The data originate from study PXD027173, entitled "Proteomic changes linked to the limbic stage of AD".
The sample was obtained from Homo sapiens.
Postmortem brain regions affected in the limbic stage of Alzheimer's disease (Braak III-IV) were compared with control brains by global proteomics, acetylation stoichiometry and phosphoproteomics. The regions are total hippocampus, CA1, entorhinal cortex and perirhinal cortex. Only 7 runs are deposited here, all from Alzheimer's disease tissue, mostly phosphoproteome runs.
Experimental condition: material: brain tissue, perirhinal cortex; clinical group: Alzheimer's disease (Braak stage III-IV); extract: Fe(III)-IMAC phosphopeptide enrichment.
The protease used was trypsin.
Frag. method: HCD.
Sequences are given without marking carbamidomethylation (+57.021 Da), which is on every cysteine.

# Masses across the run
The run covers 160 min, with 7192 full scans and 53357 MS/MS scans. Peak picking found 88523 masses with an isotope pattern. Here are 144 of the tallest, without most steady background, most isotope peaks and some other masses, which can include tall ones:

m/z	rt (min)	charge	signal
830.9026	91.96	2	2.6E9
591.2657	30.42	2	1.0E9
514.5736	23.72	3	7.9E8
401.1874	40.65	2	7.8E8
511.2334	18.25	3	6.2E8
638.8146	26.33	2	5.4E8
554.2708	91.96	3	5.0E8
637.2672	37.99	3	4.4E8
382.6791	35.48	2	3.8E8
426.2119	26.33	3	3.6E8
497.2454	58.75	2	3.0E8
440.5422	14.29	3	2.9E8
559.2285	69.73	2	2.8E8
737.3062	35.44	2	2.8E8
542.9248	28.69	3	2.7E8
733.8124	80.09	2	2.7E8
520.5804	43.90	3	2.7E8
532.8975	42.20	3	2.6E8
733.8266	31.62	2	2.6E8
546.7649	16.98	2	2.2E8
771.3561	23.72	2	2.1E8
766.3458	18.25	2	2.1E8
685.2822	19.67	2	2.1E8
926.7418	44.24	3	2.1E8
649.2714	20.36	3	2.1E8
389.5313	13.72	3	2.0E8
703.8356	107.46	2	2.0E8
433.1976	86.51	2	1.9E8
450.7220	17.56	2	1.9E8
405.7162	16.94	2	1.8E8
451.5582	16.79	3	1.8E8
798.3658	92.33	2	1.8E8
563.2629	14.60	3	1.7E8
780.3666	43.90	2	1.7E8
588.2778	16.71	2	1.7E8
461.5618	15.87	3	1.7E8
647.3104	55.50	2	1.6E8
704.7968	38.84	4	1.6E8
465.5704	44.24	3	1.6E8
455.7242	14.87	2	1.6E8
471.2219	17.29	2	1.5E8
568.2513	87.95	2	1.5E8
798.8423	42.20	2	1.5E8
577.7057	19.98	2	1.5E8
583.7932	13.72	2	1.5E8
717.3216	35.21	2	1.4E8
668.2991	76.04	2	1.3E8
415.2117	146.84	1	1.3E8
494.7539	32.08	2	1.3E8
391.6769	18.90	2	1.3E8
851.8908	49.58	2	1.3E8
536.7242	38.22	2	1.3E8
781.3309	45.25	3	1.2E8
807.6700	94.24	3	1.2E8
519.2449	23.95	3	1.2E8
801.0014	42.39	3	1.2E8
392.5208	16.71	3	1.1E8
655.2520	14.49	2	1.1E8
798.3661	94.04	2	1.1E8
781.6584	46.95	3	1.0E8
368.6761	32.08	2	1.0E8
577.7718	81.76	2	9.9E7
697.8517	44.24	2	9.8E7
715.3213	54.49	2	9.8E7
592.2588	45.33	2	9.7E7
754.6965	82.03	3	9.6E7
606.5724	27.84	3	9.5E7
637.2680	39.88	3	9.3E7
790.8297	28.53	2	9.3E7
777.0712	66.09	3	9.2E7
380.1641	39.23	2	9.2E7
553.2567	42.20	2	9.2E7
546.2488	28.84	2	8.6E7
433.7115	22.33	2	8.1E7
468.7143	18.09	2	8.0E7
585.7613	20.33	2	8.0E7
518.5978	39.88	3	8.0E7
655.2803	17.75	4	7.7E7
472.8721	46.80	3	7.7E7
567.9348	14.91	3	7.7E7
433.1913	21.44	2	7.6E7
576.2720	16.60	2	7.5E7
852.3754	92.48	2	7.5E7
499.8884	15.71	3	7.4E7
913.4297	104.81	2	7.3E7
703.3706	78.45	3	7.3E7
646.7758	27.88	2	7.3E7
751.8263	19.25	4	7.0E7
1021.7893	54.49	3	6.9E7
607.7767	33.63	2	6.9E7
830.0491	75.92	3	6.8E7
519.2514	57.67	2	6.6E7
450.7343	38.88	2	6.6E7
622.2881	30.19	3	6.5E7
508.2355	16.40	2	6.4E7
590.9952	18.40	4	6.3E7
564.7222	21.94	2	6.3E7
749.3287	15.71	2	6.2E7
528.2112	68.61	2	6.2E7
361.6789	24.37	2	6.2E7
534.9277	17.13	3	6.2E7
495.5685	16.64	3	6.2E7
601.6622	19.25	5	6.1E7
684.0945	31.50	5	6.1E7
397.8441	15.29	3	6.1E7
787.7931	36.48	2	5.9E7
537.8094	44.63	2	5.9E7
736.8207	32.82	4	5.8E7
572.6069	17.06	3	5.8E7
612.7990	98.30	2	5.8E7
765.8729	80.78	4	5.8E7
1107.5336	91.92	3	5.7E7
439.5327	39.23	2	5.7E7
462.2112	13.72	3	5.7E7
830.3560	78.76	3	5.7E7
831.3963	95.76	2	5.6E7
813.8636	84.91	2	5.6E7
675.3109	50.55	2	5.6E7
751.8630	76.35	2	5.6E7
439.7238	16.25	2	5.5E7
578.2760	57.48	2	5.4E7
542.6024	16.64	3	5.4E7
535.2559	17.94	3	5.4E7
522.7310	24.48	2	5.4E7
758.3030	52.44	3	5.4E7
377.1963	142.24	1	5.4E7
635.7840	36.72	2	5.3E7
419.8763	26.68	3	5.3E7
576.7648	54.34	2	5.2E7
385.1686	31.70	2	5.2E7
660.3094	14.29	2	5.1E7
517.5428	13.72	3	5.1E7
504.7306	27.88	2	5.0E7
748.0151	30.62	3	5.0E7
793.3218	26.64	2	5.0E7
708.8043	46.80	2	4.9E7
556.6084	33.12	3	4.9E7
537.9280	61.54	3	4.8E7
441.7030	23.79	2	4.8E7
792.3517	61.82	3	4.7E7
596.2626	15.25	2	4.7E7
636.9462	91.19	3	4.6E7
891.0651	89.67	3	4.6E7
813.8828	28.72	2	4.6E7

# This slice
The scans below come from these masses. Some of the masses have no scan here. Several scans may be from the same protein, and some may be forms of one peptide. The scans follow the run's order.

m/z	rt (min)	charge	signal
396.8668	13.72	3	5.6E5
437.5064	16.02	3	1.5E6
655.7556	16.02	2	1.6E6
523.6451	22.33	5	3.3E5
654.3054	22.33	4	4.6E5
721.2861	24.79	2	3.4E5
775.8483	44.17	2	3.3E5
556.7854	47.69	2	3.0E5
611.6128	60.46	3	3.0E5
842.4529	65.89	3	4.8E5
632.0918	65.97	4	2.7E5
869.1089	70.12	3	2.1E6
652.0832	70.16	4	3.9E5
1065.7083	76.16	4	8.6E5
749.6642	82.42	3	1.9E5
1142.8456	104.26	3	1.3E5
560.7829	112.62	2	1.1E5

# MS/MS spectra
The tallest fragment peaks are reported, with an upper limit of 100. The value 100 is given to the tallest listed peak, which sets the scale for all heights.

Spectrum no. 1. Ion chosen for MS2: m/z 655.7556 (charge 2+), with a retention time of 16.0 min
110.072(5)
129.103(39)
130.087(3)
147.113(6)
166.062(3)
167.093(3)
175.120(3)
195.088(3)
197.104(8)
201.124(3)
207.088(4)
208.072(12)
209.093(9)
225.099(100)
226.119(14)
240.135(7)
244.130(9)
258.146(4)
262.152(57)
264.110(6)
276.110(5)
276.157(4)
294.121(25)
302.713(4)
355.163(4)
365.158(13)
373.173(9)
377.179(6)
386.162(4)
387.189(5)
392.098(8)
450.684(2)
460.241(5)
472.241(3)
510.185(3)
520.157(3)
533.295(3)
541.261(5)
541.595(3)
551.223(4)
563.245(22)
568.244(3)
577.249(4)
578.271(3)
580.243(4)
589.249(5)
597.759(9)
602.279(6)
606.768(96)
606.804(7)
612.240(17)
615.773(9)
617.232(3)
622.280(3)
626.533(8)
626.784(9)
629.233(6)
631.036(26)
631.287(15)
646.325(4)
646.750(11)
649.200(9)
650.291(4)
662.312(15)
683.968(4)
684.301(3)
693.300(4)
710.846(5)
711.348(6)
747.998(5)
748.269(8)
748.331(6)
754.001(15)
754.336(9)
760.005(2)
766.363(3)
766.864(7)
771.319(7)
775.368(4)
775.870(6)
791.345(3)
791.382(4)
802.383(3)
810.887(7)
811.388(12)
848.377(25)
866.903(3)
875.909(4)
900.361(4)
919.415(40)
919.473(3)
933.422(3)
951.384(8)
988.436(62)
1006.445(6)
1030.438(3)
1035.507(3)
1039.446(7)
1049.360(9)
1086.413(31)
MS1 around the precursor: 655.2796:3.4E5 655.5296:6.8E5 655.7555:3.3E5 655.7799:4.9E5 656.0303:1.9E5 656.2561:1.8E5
ID: SHS(ph)AGEVGEDSR - secure, 99%
Protein: E3 ubiquitin-protein ligase HECW2 (HECW2, Q9P2P5)
Peak annotations:
* 110.072 = immonium H
* 175.120 = y1
* 197.104 = a2
* 207.088 = b2-H2O
* 225.099 = b2
* 262.152 = y2
* 294.121 = b3-H3PO4
* 365.158 = b4-H3PO4
* 377.179 = y3
* 392.098 = b3
* 520.157 = b5
* 551.223 = b6-H3PO4
* 563.245 = y5
* 606.768 = precursor-H3PO4++
* 612.240 = y11++
* 646.750 = precursor-H2O++
* 649.200 = b6
* 650.291 = b7-H3PO4
* 662.312 = y6
* 748.269 = b7
* 848.377 = y8
* 919.415 = y9
* 951.384 = b10-H3PO4
* 988.436 = y10-H3PO4
* 1049.360 = b10
* 1086.413 = y10

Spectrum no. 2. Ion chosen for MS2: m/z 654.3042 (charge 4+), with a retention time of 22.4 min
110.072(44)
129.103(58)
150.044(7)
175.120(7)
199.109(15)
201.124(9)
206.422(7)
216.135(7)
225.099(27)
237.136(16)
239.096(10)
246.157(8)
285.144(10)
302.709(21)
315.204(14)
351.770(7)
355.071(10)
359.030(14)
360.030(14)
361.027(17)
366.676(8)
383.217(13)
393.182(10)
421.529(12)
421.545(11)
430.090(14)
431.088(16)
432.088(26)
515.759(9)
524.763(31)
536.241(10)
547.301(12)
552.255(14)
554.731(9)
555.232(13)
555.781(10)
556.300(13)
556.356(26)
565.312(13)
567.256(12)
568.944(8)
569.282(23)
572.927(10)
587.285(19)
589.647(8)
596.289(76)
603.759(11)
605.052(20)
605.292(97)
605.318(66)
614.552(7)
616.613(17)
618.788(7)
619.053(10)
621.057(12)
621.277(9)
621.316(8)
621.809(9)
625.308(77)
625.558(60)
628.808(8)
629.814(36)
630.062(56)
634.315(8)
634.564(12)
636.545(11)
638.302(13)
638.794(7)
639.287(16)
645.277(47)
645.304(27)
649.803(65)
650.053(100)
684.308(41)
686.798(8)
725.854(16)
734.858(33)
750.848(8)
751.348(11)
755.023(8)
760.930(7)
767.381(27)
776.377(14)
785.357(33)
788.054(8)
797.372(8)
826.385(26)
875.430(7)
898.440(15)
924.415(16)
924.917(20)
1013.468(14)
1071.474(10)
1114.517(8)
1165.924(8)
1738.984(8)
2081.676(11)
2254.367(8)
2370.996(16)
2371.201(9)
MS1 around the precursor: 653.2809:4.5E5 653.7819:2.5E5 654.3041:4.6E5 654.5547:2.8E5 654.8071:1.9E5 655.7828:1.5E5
ID: HSQAQSKPT(ph)TPEKTDLTN(deam)GEHAR - probable, 90%
Protein: Brefeldin A-inhibited guanine nucleotide-exchange protein 2 (ARFGEF2, Q9Y6D5)
Peak annotations:
* 110.072 = immonium H
* 175.120 = y1
* 225.099 = b2
* 246.157 = y2
* 285.144 = y5++
* 383.217 = y3
* 393.182 = y7++
* 524.763 = b10-H3PO4++
* 552.255 = b5
* 569.282 = y5
* 572.927 = b15+++
* 616.613 = y16+++
* 621.277 = b6-H2O
* 621.809 = y11++
* 629.814 = precursor-H3PO4++++
* 630.062 = precursor-H3PO4++++ 13C
* 639.287 = b6
* 649.803 = precursor-H2O++++
* 650.053 = precursor-NH3++++
* 684.308 = y6
* 686.798 = b12++
* 725.854 = y13-H2O++
* 734.858 = y13++
* 750.848 = b13++
* 751.348 = b13++ 13C
* 767.381 = b7
* 776.377 = y14-H2O++
* 785.357 = y7
* 797.372 = y21+++
* 826.385 = y22+++
* 875.430 = y16-H3PO4++
* 898.440 = y8
* 924.415 = y16++
* 924.917 = y16++ 13C
* 1013.468 = y9
* 1114.517 = y10

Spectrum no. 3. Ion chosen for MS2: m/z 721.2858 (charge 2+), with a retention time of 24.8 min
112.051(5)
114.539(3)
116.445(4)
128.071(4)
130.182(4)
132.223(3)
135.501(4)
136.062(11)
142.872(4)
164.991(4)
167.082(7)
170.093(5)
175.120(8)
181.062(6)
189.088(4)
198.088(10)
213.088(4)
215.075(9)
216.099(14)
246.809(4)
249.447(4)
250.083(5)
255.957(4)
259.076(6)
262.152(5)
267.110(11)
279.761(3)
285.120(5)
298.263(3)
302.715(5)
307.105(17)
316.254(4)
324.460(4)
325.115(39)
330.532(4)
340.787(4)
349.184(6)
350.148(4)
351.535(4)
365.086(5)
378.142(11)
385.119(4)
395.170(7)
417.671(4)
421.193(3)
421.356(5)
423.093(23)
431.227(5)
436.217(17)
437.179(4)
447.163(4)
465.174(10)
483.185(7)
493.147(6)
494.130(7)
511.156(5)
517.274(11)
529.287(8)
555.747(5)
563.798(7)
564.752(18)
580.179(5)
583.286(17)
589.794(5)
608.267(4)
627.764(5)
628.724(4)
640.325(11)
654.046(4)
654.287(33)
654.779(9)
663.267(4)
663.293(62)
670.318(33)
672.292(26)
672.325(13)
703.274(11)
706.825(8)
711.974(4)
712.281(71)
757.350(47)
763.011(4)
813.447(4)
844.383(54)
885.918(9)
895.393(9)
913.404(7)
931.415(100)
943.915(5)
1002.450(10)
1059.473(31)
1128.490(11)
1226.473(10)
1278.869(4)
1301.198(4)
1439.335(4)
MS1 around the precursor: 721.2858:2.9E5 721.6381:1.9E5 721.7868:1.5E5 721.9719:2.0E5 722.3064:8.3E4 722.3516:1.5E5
ID: QSS(ph)GASSSSFSSSR - secure, 99%
Protein: ATP-dependent RNA helicase DDX3X (DDX3X, O00571)
Peak annotations:
* 175.120 = y1
* 198.088 = b2-H2O
* 216.099 = b2
* 262.152 = y2
* 285.120 = b3-H3PO4
* 349.184 = y3
* 365.086 = b3-H2O
* 423.093 = b4-NH3
* 436.217 = y4
* 493.147 = b5-H2O
* 494.130 = b5-NH3
* 511.156 = b5
* 564.752 = y12-H3PO4++
* 580.179 = b6-H2O
* 583.286 = y5
* 608.267 = y13-H3PO4++
* 670.318 = y6
* 672.292 = precursor-H3PO4++
* 712.281 = precursor-H2O++
* 757.350 = y7
* 844.383 = y8
* 913.404 = y9-H2O
* 931.415 = y9
* 1002.450 = y10
* 1059.473 = y11
* 1128.490 = y12-H3PO4
* 1226.473 = y12

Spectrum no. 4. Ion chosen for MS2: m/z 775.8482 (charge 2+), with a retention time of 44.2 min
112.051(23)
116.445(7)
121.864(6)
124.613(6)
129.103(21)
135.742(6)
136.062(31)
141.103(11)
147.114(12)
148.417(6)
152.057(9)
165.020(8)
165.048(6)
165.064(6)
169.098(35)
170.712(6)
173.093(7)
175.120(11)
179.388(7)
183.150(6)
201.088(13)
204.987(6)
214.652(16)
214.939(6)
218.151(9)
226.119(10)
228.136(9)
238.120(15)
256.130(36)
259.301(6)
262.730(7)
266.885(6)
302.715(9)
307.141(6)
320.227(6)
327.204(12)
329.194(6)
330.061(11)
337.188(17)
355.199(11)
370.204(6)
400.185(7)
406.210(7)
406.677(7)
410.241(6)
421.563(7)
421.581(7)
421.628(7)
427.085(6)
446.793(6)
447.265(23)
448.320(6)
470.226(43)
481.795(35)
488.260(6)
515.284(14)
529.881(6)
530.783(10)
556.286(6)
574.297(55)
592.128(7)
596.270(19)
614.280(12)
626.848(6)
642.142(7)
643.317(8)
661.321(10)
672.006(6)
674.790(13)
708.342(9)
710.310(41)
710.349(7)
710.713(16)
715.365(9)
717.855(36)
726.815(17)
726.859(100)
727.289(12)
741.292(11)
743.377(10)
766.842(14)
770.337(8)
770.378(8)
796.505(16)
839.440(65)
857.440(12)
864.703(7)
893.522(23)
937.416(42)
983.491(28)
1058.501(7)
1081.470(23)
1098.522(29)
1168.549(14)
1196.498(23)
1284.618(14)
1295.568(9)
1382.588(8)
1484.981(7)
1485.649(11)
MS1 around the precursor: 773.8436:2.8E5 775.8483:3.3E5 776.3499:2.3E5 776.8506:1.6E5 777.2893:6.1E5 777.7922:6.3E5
ID: PASVDGSPVS(ph)PSTNR - secure, 98%
Protein: Insulin receptor substrate 1 (IRS1, P35568)
Peak annotations:
* 141.103 = a2
* 169.098 = b2
* 175.120 = y1
* 228.136 = a3
* 238.120 = b3-H2O
* 256.130 = b3
* 327.204 = a4
* 337.188 = b4-H2O
* 355.199 = b4
* 400.185 = int. PSTN
* 470.226 = b5
* 556.286 = y5-H2O
* 574.297 = y5
* 596.270 = b7-H2O
* 614.280 = b7
* 643.317 = y6-H3PO4
* 726.859 = precursor-H3PO4++
* 741.292 = y6
* 766.842 = precursor-H2O++
* 839.440 = y8-H3PO4
* 937.416 = y8
* 983.491 = y10-H3PO4
* 1081.470 = y10
* 1098.522 = y11-H3PO4
* 1196.498 = y11
* 1284.618 = y13-H3PO4
* 1295.568 = y12
* 1382.588 = y13

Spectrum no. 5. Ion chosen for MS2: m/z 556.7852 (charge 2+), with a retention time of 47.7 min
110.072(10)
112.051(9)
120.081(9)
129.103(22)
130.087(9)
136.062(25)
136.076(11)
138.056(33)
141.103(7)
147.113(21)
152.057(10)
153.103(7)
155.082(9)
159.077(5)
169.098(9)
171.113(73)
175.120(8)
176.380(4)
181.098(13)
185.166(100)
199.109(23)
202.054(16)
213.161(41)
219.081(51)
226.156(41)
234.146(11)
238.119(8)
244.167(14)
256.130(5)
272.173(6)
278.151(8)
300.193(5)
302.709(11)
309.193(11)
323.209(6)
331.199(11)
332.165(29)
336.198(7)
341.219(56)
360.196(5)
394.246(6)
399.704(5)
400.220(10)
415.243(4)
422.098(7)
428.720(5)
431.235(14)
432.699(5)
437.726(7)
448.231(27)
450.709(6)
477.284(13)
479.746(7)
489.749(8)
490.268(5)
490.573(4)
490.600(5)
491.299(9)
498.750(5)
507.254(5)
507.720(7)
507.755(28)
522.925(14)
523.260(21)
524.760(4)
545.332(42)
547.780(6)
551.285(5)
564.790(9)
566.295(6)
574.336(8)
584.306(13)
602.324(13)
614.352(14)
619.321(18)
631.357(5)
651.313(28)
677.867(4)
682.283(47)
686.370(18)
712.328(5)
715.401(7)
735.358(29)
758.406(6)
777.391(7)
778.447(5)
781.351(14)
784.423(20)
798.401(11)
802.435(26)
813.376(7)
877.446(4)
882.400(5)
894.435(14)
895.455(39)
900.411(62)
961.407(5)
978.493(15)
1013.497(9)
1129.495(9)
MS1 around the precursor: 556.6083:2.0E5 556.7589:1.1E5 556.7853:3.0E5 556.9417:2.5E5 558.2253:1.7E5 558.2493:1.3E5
ID: VLSTS(ph)PTISK - secure, 98%
Protein: IQ domain-containing protein E (IQCE, Q6IPM2)
Peak annotations:
* 129.103 = y1-H2O
* 130.087 = y1-NH3
* 147.113 = y1
* 185.166 = a2
* 213.161 = b2
* 234.146 = y2
* 300.193 = b3
* 450.709 = y8++
* 507.254 = y9++
* 545.332 = y5
* 547.780 = precursor-H2O++
* 614.352 = y6-H3PO4
* 712.328 = y6
* 715.401 = y7-H3PO4
* 802.435 = y8-H3PO4
* 813.376 = y7
* 882.400 = y8-H2O
* 900.411 = y8
* 1013.497 = y9

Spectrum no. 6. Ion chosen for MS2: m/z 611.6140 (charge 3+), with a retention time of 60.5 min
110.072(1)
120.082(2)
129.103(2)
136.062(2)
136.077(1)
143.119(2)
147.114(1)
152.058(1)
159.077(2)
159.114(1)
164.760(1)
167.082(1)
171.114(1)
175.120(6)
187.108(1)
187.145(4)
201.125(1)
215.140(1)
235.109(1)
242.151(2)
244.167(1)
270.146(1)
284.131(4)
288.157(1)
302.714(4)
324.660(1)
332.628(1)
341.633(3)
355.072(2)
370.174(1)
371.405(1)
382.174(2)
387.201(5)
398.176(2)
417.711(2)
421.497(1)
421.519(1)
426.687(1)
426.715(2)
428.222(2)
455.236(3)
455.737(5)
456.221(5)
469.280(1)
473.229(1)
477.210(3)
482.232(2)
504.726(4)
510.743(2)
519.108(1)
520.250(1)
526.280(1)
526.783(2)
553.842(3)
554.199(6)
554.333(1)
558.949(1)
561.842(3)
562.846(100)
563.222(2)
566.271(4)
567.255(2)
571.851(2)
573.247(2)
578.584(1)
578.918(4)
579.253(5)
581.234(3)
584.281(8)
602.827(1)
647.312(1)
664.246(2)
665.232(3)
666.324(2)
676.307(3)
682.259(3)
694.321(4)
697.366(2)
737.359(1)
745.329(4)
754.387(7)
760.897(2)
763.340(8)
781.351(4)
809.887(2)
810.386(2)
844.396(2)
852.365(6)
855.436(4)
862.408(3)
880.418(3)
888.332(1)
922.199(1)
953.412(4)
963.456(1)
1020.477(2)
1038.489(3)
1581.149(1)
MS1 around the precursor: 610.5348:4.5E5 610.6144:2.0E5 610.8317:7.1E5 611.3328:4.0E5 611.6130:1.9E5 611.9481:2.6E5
ID: EEQHGISVTGLQS(ph)PDR - secure, 99%
Protein: Rho guanine nucleotide exchange factor 12 (ARHGEF12, Q9NZN5)
Peak annotations:
* 110.072 = immonium H
* 175.120 = y1
* 270.146 = int. SVT-H2O
* 288.157 = int. SVT
* 332.628 = y5-H2O++
* 341.633 = y5++
* 370.174 = y3-NH3
* 382.174 = b7-H2O++
* 387.201 = y3
* 398.176 = y6++
* 426.687 = y7++
* 428.222 = y8-H3PO4++
* 456.221 = y4-H3PO4
* 477.210 = y8++
* 482.232 = b9-H2O++
* 510.743 = b10-H2O++
* 554.199 = y4
* 563.222 = b5-H2O
* 581.234 = b5
* 584.281 = y5-H3PO4
* 664.246 = y5-H2O
* 665.232 = y5-NH3
* 666.324 = a6
* 676.307 = b6-H2O
* 682.259 = y5
* 694.321 = b6
* 697.366 = y6-H3PO4
* 754.387 = y7-H3PO4
* 763.340 = b7-H2O
* 781.351 = b7
* 852.365 = y7
* 855.436 = y8-H3PO4
* 862.408 = b8-H2O
* 880.418 = b8
* 953.412 = y8
* 963.456 = b9-H2O
* 1020.477 = b10-H2O
* 1038.489 = b10

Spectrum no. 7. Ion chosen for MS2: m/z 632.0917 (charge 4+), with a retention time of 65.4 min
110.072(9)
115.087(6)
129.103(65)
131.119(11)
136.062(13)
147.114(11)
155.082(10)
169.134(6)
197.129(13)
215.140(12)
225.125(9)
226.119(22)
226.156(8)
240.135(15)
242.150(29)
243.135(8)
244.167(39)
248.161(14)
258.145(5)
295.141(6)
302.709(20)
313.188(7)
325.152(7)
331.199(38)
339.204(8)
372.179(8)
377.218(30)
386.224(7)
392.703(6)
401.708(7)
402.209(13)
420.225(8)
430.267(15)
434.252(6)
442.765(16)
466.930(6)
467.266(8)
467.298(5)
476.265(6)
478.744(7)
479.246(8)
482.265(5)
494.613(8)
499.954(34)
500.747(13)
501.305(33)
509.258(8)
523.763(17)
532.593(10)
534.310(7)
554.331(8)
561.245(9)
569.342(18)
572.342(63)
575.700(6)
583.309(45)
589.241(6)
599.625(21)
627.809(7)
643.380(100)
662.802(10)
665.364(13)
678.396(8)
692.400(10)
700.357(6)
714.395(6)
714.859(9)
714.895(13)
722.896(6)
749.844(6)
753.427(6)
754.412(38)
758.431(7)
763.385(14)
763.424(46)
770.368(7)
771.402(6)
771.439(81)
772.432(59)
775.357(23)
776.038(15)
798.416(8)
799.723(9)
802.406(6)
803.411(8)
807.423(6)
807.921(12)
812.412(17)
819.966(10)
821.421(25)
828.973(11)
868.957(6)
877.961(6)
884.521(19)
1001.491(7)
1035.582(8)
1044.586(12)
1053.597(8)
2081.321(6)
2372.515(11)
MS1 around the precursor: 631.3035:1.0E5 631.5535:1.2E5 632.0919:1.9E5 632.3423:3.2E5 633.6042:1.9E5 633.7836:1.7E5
ID: ELEKPIQSKPQS(ph)PVIQAAAVSPK - probable, 90% or ELEKPIQS(ph)KPQSPVIQAAAVSPK - outside chance, 10%
The doubt is over which residue is modified.
Protein: Brefeldin A-inhibited guanine nucleotide-exchange protein 2 (ARFGEF2, Q9Y6D5)
Peak annotations (top candidate):
* 129.103 = y1-H2O
* 147.114 = y1
* 169.134 = int. PV-CO
* 197.129 = int. PV
* 215.140 = a2
* 225.125 = b2-H2O
* 226.119 = int. PQ
* 226.156 = y2-H2O
* 240.135 = int. EK-H2O
* 242.150 = y5-H2O++
* 243.135 = b2
* 244.167 = y2
* 258.145 = int. EK
* 313.188 = y3-H2O
* 331.199 = y3
* 339.204 = int. PIQ
* 372.179 = b3
* 377.218 = y8-H2O++
* 386.224 = y8++
* 430.267 = y4
* 434.252 = y9-NH3++
* 442.765 = y9++
* 467.298 = int. KPIQ
* 482.265 = b4-H2O
* 501.305 = y5
* 554.331 = y6-H2O
* 572.342 = y6
* 589.241 = int. PQS(ph)PV
* 643.380 = y7
* 692.400 = b6-H2O
* 722.896 = b13-H3PO4++
* 753.427 = y8-H2O
* 754.412 = y8-NH3
* 771.439 = y8
* 772.432 = b14-H3PO4++
* 812.412 = b14-H2O++
* 821.421 = b14++
* 828.973 = b15-H3PO4++
* 868.957 = b15-H2O++
* 877.961 = b15++
* 884.521 = y9
* 1035.582 = b9-H2O
* 1053.597 = b9

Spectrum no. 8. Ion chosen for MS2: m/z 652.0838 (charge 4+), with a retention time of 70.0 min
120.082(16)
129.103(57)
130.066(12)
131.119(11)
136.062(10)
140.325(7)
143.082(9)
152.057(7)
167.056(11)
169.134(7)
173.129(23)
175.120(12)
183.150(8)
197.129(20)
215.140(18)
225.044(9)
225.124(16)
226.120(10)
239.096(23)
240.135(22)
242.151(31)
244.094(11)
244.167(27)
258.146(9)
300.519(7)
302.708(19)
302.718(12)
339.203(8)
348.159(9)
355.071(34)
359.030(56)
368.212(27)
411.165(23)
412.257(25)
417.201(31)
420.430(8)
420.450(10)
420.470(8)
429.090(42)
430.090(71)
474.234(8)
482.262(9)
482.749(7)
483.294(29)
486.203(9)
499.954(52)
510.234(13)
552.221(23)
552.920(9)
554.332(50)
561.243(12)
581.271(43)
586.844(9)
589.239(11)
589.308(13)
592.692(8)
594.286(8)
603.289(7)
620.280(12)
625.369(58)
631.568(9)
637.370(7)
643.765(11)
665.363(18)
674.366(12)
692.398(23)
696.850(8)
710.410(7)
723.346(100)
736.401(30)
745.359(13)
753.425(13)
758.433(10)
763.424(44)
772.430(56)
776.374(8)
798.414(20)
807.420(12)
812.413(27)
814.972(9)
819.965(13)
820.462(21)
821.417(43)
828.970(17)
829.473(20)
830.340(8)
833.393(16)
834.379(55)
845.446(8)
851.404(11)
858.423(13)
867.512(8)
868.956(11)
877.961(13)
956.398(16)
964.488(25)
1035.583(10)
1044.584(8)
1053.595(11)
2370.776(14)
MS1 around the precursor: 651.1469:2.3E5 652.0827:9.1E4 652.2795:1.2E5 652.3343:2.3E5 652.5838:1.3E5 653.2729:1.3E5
Against scan 7, the neutral mass is about 79.97 Da heavier. Shared peaks include scan 7's b9, b14++, b15++ and y2. Shifted by that mass: scan 7's y3 to 411.165, y4 to 510.234, y5 to 581.271, y7 to 723.346, y8 to 851.404.
ID: ELEKPIQSKPQS(ph)PVIQAAAVS(ph)PK - probable, 95%
Protein: Brefeldin A-inhibited guanine nucleotide-exchange protein 2 (ARFGEF2, Q9Y6D5)
Peak annotations:
* 129.103 = y1-H2O
* 143.082 = int. AA
* 169.134 = int. PV-CO
* 197.129 = int. PV
* 215.140 = a2
* 225.124 = b2-H2O
* 226.120 = int. PQ
* 240.135 = int. EK-H2O
* 242.151 = y5-H3PO4++
* 244.167 = y2
* 258.146 = int. EK
* 339.203 = int. PIQ
* 411.165 = y3
* 412.257 = y4-H3PO4
* 417.201 = y8-H2O++
* 474.234 = y9-NH3++
* 482.262 = b4-H2O
* 482.749 = y9++
* 483.294 = y5-H3PO4
* 510.234 = y4
* 554.332 = y6-H3PO4
* 581.271 = y5
* 589.239 = int. PQS(ph)PV
* 625.369 = y7-H3PO4
* 674.366 = b12-H3PO4++
* 692.398 = b6-H2O
* 710.410 = b6
* 723.346 = y7
* 753.425 = y8-H3PO4
* 772.430 = b14-H3PO4++
* 812.413 = b14-H2O++
* 820.462 = b7-H2O
* 821.417 = b14++
* 828.970 = b15-H3PO4++
* 829.473 = b15-H3PO4++ 13C
* 833.393 = y8-H2O
* 834.379 = y8-NH3
* 851.404 = y8
* 868.956 = b15-H2O++
* 877.961 = b15++
* 964.488 = y9
* 1035.583 = b9-H2O
* 1053.595 = b9

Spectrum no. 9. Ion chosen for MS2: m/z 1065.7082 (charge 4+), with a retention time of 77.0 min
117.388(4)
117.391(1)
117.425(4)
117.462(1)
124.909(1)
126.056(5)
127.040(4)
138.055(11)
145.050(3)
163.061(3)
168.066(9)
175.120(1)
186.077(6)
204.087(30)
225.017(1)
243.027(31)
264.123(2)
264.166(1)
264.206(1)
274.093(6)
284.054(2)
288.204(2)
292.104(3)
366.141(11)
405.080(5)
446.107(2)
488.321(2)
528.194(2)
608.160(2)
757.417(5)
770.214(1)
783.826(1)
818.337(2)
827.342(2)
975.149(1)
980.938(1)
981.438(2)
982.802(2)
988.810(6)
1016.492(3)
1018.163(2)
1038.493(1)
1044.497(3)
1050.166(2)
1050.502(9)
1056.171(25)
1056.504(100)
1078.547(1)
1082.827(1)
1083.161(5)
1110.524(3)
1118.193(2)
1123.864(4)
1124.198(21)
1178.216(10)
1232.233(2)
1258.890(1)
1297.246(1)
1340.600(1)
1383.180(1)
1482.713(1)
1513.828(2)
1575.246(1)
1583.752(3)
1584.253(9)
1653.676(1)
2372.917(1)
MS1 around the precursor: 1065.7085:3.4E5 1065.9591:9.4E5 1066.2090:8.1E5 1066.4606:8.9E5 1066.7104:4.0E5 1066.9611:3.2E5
ID: unknown

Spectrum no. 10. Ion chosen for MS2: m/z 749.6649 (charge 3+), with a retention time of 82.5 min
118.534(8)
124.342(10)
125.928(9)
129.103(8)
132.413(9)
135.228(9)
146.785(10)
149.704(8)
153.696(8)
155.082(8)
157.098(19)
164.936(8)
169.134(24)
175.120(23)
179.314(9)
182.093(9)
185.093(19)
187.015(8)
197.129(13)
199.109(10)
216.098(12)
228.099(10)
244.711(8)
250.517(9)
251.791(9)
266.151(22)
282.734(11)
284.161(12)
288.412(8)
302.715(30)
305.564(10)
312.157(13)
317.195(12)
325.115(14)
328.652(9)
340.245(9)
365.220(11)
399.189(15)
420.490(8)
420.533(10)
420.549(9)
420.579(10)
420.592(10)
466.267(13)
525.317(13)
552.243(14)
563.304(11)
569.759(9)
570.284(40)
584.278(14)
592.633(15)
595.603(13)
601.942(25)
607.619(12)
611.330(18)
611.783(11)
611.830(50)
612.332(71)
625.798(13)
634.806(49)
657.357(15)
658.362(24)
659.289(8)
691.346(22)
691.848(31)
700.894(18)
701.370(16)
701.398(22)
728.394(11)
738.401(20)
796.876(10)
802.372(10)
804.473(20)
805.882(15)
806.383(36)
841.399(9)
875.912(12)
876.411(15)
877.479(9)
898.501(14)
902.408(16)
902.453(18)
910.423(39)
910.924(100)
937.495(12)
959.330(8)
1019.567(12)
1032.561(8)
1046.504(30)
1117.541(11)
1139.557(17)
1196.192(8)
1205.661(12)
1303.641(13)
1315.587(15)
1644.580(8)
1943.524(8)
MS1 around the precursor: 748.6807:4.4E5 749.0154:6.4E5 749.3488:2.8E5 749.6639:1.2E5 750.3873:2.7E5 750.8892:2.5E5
ID: (pyro)-QSLSS(ph)ADNLESDAQGHQVAAR - probable, 95%
Protein: Brefeldin A-inhibited guanine nucleotide-exchange protein 2 (ARFGEF2, Q9Y6D5)
Peak annotations:
* 175.120 = y1
* 284.161 = a3
* 312.157 = b3
* 317.195 = y3
* 399.189 = b4
* 570.284 = y11++
* 625.798 = y12-H2O++
* 634.806 = y12++
* 691.346 = y13++
* 691.848 = y13++ 13C
* 738.401 = y7
* 796.876 = y15-H2O++
* 805.882 = y15++
* 841.399 = y16++
* 875.912 = y17-H3PO4++
* 876.411 = y17-H3PO4++ 13C
* 937.495 = y9
* 1139.557 = y11

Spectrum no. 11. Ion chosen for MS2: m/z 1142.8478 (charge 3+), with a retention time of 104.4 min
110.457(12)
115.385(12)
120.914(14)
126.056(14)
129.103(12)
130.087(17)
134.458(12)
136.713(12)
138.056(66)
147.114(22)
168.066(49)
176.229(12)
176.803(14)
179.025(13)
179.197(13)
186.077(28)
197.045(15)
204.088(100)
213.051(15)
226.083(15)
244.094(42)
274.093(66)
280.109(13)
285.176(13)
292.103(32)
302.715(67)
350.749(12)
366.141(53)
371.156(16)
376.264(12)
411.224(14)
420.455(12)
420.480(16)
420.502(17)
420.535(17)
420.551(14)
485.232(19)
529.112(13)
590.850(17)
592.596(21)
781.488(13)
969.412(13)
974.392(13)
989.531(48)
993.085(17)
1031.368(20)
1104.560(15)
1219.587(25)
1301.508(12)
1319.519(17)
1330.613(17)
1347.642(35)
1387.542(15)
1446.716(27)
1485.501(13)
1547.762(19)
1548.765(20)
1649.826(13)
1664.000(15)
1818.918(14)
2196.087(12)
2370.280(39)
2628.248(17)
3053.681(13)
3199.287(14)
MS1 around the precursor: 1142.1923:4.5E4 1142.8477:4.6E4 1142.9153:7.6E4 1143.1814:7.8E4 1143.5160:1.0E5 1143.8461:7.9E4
ID: RCS(ph)VTSMESTVSSGTQTTVQDDPEQFEVIK - favoured, 65% or RCSVTS(ph)MESTVSSGTQTTVQDDPEQFEVIK - outside chance, 15% or RCSVT(ph)SMESTVSSGTQTTVQDDPEQFEVIK - outside chance, 5%
The doubt is over which residue is modified.
Protein: Brefeldin A-inhibited guanine nucleotide-exchange protein 2 (ARFGEF2, Q9Y6D5)
Peak annotations (top candidate):
* 129.103 = y1-H2O
* 130.087 = y1-NH3
* 147.114 = y1
* 485.232 = b4-H3PO4
* 989.531 = y8
* 1031.368 = b8
* 1104.560 = y9
* 1219.587 = y10
* 1330.613 = y11-NH3
* 1347.642 = y11
* 1387.542 = b12-H2O
* 1446.716 = y12
* 1547.762 = y13
* 1548.765 = y13 13C

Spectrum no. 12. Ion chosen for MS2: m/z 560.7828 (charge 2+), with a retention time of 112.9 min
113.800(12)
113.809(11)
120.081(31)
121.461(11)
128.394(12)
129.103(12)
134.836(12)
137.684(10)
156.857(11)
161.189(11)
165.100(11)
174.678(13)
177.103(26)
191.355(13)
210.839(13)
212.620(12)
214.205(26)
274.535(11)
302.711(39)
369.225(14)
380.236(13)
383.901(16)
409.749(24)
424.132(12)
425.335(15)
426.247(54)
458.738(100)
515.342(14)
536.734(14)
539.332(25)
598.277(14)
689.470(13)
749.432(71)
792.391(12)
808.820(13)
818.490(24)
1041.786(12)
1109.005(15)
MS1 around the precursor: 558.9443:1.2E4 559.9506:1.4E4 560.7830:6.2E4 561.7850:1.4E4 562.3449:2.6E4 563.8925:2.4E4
ID: GFPS(ph)ILGPPR - probable, 90%
Protein: Rho guanine nucleotide exchange factor 12 (ARHGEF12, Q9NZN5)
Peak annotations:
* 120.081 = immonium F
* 177.103 = a2
* 369.225 = y3
* 409.749 = y8-H3PO4++
* 426.247 = y4
* 458.738 = y8++
* 539.332 = y5
* 818.490 = y8-H3PO4

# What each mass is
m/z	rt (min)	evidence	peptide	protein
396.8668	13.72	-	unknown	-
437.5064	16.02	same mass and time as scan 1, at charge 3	SHS(ph)AGEVGEDSR	HECW2
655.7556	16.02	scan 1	SHS(ph)AGEVGEDSR	HECW2
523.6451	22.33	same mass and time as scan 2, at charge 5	HSQAQSKPT(ph)TPEKTDLTN(deam)GEHAR	ARFGEF2
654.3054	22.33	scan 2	HSQAQSKPT(ph)TPEKTDLTN(deam)GEHAR	ARFGEF2
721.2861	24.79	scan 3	QSS(ph)GASSSSFSSSR	DDX3X
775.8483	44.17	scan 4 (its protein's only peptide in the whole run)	PASVDGSPVS(ph)PSTNR	IRS1 (rests on one peptide)
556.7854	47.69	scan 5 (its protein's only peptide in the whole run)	VLSTS(ph)PTISK	IQCE (rests on one peptide)
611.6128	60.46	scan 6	EEQHGISVTGLQS(ph)PDR	ARHGEF12
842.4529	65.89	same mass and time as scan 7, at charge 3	ELEKPIQSKPQS(ph)PVIQAAAVSPK (site uncertain)	ARFGEF2
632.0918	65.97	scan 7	ELEKPIQSKPQS(ph)PVIQAAAVSPK (site uncertain)	ARFGEF2
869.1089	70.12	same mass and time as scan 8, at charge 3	ELEKPIQSKPQS(ph)PVIQAAAVS(ph)PK	ARFGEF2
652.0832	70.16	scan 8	ELEKPIQSKPQS(ph)PVIQAAAVS(ph)PK	ARFGEF2
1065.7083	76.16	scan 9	unknown	-
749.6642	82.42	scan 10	(pyro)-QSLSS(ph)ADNLESDAQGHQVAAR	ARFGEF2
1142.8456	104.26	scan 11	RCS(ph)VTSMESTVSSGTQTTVQDDPEQFEVIK (site uncertain)	ARFGEF2
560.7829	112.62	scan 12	GFPS(ph)ILGPPR	ARHGEF12

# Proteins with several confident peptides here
- Scans 2, 7, 8, 10 and 11: 4 peptides of Brefeldin A-inhibited guanine nucleotide-exchange protein 2 (ARFGEF2, Q9Y6D5). These scans cover residues 207-229, 235-257, 345-365 and 612-641 of its 1785 residues.
- Scans 6 and 12: 2 peptides of Rho guanine nucleotide exchange factor 12 (ARHGEF12, Q9NZN5). These scans cover residues 596-605 and 1164-1179 of its 1544 residues.